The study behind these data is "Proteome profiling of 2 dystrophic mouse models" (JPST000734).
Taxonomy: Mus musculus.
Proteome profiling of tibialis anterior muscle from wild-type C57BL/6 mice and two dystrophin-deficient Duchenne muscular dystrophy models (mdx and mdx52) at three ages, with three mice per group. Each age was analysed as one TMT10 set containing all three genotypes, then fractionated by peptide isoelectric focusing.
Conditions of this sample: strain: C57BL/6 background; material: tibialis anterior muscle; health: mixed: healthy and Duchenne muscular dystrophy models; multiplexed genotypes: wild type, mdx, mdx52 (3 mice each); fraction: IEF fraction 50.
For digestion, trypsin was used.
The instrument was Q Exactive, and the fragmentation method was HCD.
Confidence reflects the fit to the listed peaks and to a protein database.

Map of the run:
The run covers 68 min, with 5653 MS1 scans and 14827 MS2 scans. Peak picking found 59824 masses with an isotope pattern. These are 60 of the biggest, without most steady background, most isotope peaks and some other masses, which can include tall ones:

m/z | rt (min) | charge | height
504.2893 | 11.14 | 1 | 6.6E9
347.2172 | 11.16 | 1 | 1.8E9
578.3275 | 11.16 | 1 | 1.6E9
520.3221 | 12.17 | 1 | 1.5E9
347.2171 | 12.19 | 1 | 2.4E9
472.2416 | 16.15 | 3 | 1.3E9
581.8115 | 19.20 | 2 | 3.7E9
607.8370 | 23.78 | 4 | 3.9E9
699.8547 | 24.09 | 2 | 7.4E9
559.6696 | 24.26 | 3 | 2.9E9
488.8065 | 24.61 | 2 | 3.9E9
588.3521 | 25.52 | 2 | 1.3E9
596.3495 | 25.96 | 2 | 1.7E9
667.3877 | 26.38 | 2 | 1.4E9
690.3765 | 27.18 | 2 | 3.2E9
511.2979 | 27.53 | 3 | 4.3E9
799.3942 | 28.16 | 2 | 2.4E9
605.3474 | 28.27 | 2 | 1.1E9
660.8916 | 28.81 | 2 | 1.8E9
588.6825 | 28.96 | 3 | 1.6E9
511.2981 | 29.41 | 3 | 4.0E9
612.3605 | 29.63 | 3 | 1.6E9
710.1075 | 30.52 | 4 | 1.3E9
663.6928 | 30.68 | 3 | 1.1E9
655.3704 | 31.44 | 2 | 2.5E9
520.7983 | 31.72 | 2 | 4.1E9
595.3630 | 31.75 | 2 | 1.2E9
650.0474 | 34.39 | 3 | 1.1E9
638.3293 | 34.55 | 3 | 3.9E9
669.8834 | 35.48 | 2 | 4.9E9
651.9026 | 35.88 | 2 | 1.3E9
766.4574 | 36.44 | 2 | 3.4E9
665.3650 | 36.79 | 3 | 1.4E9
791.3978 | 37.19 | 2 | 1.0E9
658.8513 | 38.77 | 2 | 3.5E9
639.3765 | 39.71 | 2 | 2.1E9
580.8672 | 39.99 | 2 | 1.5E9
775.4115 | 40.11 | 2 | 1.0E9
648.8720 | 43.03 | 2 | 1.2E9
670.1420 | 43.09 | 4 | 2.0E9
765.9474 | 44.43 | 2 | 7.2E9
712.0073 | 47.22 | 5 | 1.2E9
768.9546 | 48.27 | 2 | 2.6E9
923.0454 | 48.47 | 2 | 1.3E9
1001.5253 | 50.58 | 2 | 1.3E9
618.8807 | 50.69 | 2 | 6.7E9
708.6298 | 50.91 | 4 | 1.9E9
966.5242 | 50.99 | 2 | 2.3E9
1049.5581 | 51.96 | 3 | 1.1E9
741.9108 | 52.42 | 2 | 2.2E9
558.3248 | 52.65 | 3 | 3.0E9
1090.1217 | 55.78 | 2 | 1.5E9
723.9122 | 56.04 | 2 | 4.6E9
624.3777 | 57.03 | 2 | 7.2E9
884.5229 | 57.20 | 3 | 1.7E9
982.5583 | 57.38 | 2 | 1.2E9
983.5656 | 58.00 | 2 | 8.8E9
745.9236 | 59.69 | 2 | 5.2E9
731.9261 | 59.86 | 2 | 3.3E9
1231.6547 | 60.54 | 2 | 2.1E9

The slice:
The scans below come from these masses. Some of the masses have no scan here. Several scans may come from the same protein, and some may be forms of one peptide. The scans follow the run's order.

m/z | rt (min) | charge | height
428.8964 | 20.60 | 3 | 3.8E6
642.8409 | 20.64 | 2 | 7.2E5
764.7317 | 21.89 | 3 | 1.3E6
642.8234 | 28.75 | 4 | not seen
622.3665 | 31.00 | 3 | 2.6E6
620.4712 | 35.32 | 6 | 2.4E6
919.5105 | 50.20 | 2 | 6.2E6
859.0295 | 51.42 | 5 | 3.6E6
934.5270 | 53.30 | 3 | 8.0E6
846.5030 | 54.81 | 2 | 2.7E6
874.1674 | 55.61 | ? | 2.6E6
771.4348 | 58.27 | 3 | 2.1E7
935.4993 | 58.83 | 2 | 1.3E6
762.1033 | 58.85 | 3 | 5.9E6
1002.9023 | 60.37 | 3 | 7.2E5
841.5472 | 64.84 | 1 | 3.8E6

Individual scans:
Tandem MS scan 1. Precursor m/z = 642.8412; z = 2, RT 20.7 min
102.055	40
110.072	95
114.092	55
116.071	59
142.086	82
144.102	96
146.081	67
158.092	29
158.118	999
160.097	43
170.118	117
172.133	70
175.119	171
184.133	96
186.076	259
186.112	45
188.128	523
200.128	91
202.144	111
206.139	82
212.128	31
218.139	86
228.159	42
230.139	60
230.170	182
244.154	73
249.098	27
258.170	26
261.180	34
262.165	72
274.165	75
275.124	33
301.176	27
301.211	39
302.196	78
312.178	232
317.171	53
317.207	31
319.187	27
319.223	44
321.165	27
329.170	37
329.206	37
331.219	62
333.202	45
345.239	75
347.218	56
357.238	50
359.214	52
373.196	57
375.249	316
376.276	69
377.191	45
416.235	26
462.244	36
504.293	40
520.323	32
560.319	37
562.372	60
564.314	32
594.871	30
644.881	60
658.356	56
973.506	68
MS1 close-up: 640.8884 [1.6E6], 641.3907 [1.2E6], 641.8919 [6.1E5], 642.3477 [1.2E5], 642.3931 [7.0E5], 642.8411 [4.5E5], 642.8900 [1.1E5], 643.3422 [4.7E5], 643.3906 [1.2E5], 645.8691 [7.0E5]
Annotation:
175.119,y1
312.178,y2
359.214,b1
416.235,b2
658.356,b4
973.506,b7
158.092,y1-NH3
331.219,a1
102.055,immonium E
110.072,immonium H
230.170,whole tag
Likeliest peptide: [TMT6plex]-EGLEVTDHR - 90%

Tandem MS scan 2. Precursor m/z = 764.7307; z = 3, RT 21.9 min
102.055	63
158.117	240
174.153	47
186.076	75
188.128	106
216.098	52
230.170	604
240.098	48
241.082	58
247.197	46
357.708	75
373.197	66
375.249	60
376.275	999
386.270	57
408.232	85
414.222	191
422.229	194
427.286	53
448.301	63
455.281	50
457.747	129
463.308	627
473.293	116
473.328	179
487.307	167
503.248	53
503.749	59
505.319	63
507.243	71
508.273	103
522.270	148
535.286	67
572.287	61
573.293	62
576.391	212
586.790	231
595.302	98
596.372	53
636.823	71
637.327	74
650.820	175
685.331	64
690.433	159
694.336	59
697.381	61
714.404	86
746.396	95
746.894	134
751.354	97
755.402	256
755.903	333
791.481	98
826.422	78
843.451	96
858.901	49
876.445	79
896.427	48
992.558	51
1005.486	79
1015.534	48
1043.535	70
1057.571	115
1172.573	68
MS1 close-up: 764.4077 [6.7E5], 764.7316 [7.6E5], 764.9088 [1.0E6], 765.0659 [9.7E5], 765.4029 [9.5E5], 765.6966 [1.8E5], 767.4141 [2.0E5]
Annotation:
376.275,y1
463.308,y2
576.391,y3
690.433,y4
791.481,y5
992.558,y7
386.270,b1
714.404,b4
357.708,b4++
843.451,b5
422.229,b5++
457.747,b6++
1043.535,b7
522.270,b7++
1172.573,b8
586.790,b8++
650.820,b9++
694.336,b10++
751.354,b11++
858.901,b13++
697.381,b4-NH3
826.422,b5-NH3
685.331,b10-H2O++
1015.534,a7
216.098,QS internal
102.055,immonium E
230.170,whole tag
Likeliest peptide: [TMT6plex]-RQAEEAEEQSNTNLSK[TMT6plex] - 99%

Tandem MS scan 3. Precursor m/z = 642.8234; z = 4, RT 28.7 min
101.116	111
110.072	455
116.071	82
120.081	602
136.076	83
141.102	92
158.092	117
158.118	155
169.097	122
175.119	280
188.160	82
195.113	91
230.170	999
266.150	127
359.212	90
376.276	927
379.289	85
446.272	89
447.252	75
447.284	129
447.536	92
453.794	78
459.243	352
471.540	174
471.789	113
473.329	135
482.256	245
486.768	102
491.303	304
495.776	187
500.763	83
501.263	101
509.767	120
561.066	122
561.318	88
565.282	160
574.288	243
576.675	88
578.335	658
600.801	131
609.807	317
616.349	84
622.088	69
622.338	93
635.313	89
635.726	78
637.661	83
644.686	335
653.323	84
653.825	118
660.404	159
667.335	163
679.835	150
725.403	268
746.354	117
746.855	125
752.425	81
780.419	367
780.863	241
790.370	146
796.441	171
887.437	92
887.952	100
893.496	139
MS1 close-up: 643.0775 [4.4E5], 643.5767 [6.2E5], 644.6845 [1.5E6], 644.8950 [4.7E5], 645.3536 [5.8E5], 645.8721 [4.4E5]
Annotation:
376.276,y1
491.303,y2
578.335,y3
725.403,y4
796.441,y5
893.496,y6
447.252,y6++
495.776,y7++
482.256,b2
667.335,b5
780.419,b6
459.243,b7++
509.767,b8++
574.288,b9++
609.807,b10++
653.323,b11++
746.354,b13++
486.768,y7-H2O++
500.763,b8-H2O++
565.282,b9-H2O++
600.801,b10-H2O++
679.835,b12-H2O++
780.863,b14-H2O++
752.425,a6
141.102,PA-CO internal
169.097,PA internal
195.113,PP internal
266.150,PPA internal
110.072,immonium H
120.081,immonium F
230.170,whole tag
501.263,b8-H2O++ isotope
653.825,b11++ isotope
746.855,b13++ isotope
Likeliest peptide: [TMT6plex]-HDAGGIHTEASADSPPAFSDK[TMT6plex] - 99%

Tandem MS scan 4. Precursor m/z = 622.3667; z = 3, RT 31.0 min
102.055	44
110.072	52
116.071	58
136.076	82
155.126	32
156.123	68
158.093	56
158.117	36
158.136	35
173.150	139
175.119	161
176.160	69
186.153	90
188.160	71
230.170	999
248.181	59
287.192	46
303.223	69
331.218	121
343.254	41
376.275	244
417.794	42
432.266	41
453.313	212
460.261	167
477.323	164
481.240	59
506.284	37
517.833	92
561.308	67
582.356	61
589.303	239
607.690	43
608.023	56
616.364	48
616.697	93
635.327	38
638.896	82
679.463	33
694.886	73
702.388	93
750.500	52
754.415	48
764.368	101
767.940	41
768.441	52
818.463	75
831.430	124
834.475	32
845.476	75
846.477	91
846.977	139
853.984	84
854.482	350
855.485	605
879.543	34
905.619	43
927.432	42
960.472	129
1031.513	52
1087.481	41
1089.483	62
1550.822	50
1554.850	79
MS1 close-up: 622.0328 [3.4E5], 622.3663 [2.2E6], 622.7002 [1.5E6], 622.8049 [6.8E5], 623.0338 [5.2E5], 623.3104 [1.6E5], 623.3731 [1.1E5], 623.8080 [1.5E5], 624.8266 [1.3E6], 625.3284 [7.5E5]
Annotation:
376.275,y1
417.794,y3++
905.619,y4
453.313,y4++
517.833,y5++
582.356,y6++
638.896,y7++
767.940,y9++
331.218,b1
460.261,b2
589.303,b3
702.388,b4
831.430,b5
960.472,b6
1031.513,b7
303.223,a1
432.266,a2
561.308,a3
616.364,p-H2O+++
616.697,p-NH3+++
102.055,immonium E
230.170,whole tag
768.441,y9++ isotope
Likeliest peptide: [TMT6plex]-TEELEEATK[TMT6plex]K[TMT6plex] - 65% or [TMT6plex]-TEELEEAK[TMT6plex]TK[TMT6plex] - 10% or another sequence or form - 25%
Two adjacent residues could be the other way round.

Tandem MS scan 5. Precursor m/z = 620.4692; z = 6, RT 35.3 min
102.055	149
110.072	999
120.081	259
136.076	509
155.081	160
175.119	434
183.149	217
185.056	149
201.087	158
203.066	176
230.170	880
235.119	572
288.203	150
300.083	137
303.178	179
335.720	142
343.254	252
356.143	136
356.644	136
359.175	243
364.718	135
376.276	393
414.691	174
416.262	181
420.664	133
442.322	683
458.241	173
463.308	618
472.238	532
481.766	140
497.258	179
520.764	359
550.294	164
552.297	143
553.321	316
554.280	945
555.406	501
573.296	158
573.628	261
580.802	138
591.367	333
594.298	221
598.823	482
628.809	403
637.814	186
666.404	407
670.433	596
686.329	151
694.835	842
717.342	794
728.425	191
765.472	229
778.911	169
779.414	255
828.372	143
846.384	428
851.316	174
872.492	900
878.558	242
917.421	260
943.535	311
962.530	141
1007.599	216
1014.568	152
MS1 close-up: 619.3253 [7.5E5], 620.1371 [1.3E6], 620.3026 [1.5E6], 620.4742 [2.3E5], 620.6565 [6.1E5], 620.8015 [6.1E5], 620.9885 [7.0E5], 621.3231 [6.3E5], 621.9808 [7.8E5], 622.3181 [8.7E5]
Annotation:
376.276,y1
463.308,y2
591.367,y3
728.425,y4
364.718,y4++
962.530,y6
481.766,y6++
550.294,y7++
598.823,y8++
472.238,b6++
520.764,b7++
594.298,b8++
637.814,b9++
694.835,b10++
628.809,b9-H2O++
686.329,b10-NH3++
102.055,immonium E
110.072,immonium H
120.081,immonium F
230.170,whole tag
Likeliest peptide: [TMT6plex]-PERDSEPFSNPLAPDGHDVDDPHSFHQSK[TMT6plex] at M+2 - 90%

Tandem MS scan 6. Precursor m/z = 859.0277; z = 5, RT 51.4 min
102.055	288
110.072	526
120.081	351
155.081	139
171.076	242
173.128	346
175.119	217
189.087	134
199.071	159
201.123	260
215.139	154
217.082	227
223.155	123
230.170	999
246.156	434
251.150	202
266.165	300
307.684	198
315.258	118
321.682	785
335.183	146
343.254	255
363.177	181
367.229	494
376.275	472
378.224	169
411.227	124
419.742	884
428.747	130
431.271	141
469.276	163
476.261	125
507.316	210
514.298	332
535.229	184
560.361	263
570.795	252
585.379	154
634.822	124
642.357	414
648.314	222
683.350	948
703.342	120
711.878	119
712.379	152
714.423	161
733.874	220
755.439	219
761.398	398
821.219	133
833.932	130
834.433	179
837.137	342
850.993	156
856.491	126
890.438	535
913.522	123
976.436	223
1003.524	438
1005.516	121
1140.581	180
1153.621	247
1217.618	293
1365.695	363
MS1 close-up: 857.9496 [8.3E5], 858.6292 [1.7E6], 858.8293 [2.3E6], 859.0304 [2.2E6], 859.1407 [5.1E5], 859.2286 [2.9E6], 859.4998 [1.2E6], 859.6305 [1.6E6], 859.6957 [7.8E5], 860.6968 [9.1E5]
Annotation:
175.119,y1
246.156,y2
535.229,y4
648.314,y5
761.398,y6
890.438,y7
1003.524,y8
1140.581,y9
570.795,y9++
634.822,y11++
1365.695,y12
683.350,y12++
733.874,y13++
833.932,y15++
367.229,b1
514.298,b2
642.357,b3
321.682,b3++
755.439,b4
378.224,b4++
856.491,b5
428.747,b5++
1217.618,b8
419.742,b5-H2O++
469.276,b6-H2O++
1153.621,b8-CH4SO
155.081,PG internal
171.076,TS-H2O internal
173.128,TV-CO internal
189.087,TS internal
199.071,ES-H2O internal
201.123,TV internal
215.139,LT internal
217.082,ES internal
223.155,HI-CO internal
251.150,HI internal
363.177,PGAH internal
476.261,PGAHL internal
703.342,PPHIEE internal
102.055,immonium E
110.072,immonium H
120.081,immonium F
230.170,whole tag
834.433,y15++ isotope
Likeliest peptide: [TMT6plex]-HFQLTVM[Oxidation]DPPHIEESGETSELSLTPGAHLELLC[Carbamidomethyl]EAR at M+2 - 98%

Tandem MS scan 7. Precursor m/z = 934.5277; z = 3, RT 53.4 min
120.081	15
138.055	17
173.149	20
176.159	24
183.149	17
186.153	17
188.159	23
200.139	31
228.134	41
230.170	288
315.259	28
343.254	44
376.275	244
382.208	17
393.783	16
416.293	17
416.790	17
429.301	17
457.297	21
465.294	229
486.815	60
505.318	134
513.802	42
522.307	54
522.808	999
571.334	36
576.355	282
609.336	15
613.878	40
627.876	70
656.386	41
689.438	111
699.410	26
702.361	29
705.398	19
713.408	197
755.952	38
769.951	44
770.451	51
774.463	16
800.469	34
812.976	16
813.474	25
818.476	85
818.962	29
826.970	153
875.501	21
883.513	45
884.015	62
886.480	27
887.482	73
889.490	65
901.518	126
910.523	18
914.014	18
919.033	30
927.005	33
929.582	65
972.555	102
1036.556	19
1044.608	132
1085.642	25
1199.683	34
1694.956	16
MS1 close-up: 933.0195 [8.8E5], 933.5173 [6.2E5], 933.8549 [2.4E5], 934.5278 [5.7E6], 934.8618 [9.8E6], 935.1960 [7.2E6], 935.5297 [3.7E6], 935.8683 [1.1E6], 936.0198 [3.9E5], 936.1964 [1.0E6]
Annotation:
376.275,y1
505.318,y2
576.355,y3
689.438,y4
818.476,y5
1036.556,y7
343.254,b1
457.297,b2
929.582,b4
465.294,b4++
1044.608,b5
522.808,b5++
571.334,b6++
627.876,b7++
656.386,b8++
713.408,b9++
769.951,b10++
826.970,b11++
883.513,b12++
919.033,b13++
800.469,y5-H2O
901.518,y6-CH4SO
972.555,y7-CH4SO
1085.642,y8-CH4SO
1199.683,y9-CH4SO
513.802,b5-H2O++
910.523,b13-NH3++
315.259,a1
429.301,a2
200.139,NI-CO internal
228.134,NI internal
382.208,PIGN internal
609.336,PIGNIN internal
702.361,NK[TMT6plex]DD internal
230.170,whole tag
770.451,b10++ isotope
884.015,b12++ isotope
Likeliest peptide: [TMT6plex]-LNK[TMT6plex]DDPIGNINLAM[Oxidation]EIAEK[TMT6plex] - 99%

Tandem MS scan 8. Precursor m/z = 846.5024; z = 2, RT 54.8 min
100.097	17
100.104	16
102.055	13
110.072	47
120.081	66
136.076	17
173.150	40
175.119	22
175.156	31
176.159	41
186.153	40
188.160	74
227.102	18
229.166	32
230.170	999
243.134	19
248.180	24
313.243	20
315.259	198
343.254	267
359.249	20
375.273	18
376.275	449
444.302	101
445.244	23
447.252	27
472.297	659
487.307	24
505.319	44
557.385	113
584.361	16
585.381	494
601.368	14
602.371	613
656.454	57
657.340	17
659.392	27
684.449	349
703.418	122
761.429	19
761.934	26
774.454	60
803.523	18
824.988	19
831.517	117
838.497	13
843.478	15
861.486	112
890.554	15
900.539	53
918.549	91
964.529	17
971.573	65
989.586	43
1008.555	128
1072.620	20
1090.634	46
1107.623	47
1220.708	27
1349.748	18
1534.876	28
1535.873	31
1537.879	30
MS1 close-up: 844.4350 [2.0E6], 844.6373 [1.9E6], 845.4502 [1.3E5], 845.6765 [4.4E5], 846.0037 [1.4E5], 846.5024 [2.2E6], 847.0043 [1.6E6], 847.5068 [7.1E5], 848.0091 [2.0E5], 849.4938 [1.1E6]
Annotation:
376.275,y1
505.319,y2
602.371,y3
703.418,y4
774.454,y5
861.486,y6
1008.555,y7
1107.623,y8
1220.708,y9
1349.748,y10
343.254,b1
472.297,b2
585.381,b3
684.449,b4
831.517,b5
918.549,b6
989.586,b7
1090.634,b8
359.249,y1-NH3
487.307,y2-H2O
584.361,y3-H2O
843.478,y6-H2O
900.539,b6-H2O
971.573,b7-H2O
1072.620,b8-H2O
315.259,a1
444.302,a2
557.385,a3
656.454,a4
803.523,a5
890.554,a6
227.102,PE internal
243.134,EL internal
102.055,immonium E
120.081,immonium F
230.170,whole tag
Likeliest peptide: [TMT6plex]-IELVFSATPEK[TMT6plex] - 99%

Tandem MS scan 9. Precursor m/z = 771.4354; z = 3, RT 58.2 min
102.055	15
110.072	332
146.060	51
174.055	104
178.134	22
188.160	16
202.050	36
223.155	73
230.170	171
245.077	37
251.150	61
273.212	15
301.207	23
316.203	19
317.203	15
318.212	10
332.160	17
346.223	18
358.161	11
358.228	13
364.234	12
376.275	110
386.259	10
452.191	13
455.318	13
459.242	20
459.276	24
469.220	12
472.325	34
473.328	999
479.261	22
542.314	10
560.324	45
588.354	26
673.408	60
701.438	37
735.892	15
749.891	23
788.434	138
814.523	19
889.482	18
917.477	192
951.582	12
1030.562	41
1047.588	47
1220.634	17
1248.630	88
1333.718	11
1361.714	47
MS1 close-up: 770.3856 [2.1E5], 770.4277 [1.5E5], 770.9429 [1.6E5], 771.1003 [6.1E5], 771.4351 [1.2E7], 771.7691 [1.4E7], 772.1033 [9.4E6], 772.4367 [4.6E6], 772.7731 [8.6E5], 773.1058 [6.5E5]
Annotation:
376.275,y1
473.328,y2
588.354,y3
701.438,y4
814.523,y5
951.582,y6
301.207,b1
358.228,b2
459.276,b3
560.324,b4
673.408,b5
788.434,b6
917.477,b7
1030.562,b8
1248.630,b9
1361.714,b10
749.891,b11++
455.318,y2-H2O
542.314,b4-H2O
273.212,a1
889.482,a7
1220.634,a9
1333.718,a10
223.155,LH-CO internal
245.077,DE internal
251.150,LH internal
332.160,IW[Dioxidation] internal
358.161,LDE internal
364.234,LHI internal
469.220,W[Dioxidation]LH internal
479.261,HILD internal
102.055,immonium E
110.072,immonium H
230.170,whole tag
Likeliest peptide: [TMT6plex]-AGTTLDEIW[Dioxidation]LHILDPK[TMT6plex] - 90%

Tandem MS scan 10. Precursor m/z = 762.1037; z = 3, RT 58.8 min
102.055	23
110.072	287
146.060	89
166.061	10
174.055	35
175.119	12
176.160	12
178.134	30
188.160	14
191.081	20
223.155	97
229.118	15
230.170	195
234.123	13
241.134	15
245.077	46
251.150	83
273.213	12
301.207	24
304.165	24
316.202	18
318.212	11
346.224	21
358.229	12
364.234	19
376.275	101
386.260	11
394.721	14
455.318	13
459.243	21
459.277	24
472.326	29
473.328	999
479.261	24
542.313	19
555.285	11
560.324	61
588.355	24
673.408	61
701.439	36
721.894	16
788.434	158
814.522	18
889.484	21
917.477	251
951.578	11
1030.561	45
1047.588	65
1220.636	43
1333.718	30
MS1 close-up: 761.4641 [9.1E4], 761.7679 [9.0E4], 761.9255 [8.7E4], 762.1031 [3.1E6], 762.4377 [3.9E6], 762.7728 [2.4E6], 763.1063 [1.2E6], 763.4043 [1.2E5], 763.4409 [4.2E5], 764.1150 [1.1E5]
Compared with scan 9, the neutral mass is about 28.00 Da lighter. Recurring here: scan 9's b7, b8, y1, y2, y3, y4, y5 and y6. Shifted by that mass: that scan's b9 to 1220.636, b10 to 1333.718.
Annotation:
376.275,y1
473.328,y2
588.355,y3
701.439,y4
814.522,y5
951.578,y6
301.207,b1
358.229,b2
459.277,b3
560.324,b4
673.408,b5
788.434,b6
917.477,b7
1030.561,b8
1220.636,b9
1333.718,b10
455.318,y2-H2O
542.313,b4-H2O
273.213,a1
889.484,a7
223.155,LH-CO internal
229.118,LD internal
245.077,DE internal
251.150,LH internal
304.165,IW[Trp->Kynurenin] internal
364.234,LHI internal
479.261,HILD internal
102.055,immonium E
110.072,immonium H
230.170,whole tag
Likeliest peptide: [TMT6plex]-AGTTLDEIW[Trp->Kynurenin]LHILDPK[TMT6plex] - 90%

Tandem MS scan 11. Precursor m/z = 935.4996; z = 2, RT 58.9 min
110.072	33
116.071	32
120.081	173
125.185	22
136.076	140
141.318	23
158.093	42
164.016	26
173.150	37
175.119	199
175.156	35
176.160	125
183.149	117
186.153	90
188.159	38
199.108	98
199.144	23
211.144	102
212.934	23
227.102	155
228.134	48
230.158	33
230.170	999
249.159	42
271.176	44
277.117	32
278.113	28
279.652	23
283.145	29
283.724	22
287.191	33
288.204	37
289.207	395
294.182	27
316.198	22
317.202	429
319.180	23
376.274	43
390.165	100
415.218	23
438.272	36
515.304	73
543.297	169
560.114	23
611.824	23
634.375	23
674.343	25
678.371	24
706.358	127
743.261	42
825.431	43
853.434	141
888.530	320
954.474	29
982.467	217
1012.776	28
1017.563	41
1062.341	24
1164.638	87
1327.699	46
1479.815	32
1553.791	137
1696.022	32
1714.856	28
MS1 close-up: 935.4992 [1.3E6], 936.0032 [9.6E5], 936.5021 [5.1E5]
Annotation:
175.119,y1
288.204,y2
888.530,y7
1017.563,y8
1164.638,y9
1327.699,y10
1553.791,y12
317.202,b1
543.297,b3
706.358,b4
853.434,b5
982.467,b6
158.093,y1-NH3
271.176,y2-NH3
289.207,a1
515.304,a3
825.431,a5
954.474,a6
183.149,PI-CO internal
199.108,PE-CO internal
211.144,PI internal
227.102,PE internal
228.134,LN internal
277.117,FE internal
278.113,NY internal
390.165,PEY internal
438.272,PILN internal
120.081,immonium F
136.076,immonium Y
230.170,whole tag
Likeliest peptide: [TMT6plex]-SPEYFEPILNYLR - 99%

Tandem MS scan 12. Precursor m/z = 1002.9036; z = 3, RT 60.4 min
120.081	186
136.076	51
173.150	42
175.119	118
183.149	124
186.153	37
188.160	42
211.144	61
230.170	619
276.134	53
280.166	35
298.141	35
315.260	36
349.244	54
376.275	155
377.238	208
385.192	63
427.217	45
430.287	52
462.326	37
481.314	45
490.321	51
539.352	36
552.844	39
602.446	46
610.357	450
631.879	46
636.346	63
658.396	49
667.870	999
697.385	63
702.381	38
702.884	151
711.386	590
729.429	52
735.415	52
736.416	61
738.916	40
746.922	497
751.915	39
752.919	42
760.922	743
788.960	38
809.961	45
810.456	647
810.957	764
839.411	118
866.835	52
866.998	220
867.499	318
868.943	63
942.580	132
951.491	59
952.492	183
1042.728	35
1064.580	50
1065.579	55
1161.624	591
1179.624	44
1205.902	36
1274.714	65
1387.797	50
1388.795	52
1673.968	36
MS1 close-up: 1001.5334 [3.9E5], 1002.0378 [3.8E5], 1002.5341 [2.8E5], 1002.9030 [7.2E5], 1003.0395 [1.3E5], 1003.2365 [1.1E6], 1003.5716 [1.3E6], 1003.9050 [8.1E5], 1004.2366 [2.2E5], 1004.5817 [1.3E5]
Annotation:
175.119,y1
636.346,y5
735.415,y6
951.491,y8
1064.580,y9
1161.624,y10
1274.714,y11
1387.797,y12
377.238,b1
490.321,b2
481.314,b4++
552.844,b5++
610.357,b6++
667.870,b7++
711.386,b8++
760.922,b9++
810.456,b10++
866.998,b11++
702.381,b8-H2O++
751.915,b9-H2O++
349.244,a1
462.326,a2
183.149,IP-CO internal
211.144,IP internal
276.134,FQ internal
427.217,PLSE internal
120.081,immonium F
230.170,whole tag
810.957,b10++ isotope
867.499,b11++ isotope
1065.579,y9 isotope
1388.795,y12 isotope
Likeliest peptide: [TMT6plex]-FLNK[TMT6plex]E[Methyl]DDSVVLIPLSEVFQVSR - 85% or another sequence or form - 15%

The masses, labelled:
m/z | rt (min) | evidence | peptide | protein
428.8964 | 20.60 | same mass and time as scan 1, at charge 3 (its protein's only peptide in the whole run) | [TMT6plex]-EGLEVTDHR | Acacb (rests on one peptide)
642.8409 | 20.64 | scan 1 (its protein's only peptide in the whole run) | [TMT6plex]-EGLEVTDHR | Acacb (rests on one peptide)
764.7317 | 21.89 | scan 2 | [TMT6plex]-RQAEEAEEQSNTNLSK[TMT6plex] | Myh2
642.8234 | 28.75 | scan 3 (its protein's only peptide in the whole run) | [TMT6plex]-HDAGGIHTEASADSPPAFSDK[TMT6plex] | Ptpn12 (rests on one peptide)
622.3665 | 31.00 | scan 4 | [TMT6plex]-TEELEEATK[TMT6plex]K[TMT6plex] (uncertain) | -
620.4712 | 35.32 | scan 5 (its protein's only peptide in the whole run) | [TMT6plex]-PERDSEPFSNPLAPDGHDVDDPHSFHQSK[TMT6plex] at M+2 | Ik (rests on one peptide)
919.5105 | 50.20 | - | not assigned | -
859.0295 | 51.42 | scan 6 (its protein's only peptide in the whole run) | [TMT6plex]-HFQLTVM[Oxidation]DPPHIEESGETSELSLTPGAHLELLC[Carbamidomethyl]EAR at M+2 | Hmcn2 (rests on one peptide)
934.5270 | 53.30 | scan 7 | [TMT6plex]-LNK[TMT6plex]DDPIGNINLAM[Oxidation]EIAEK[TMT6plex] | Actn2
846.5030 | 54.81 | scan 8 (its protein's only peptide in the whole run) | [TMT6plex]-IELVFSATPEK[TMT6plex] | Tns3 (rests on one peptide)
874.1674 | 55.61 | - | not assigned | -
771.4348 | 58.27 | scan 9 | [TMT6plex]-AGTTLDEIW[Dioxidation]LHILDPK[TMT6plex] | Myom3
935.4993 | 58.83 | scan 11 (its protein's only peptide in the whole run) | [TMT6plex]-SPEYFEPILNYLR | Kctd9 (rests on one peptide)
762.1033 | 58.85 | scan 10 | [TMT6plex]-AGTTLDEIW[Trp->Kynurenin]LHILDPK[TMT6plex] | Myom3
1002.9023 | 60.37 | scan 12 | [TMT6plex]-FLNK[TMT6plex]E[Methyl]DDSVVLIPLSEVFQVSR | Art3
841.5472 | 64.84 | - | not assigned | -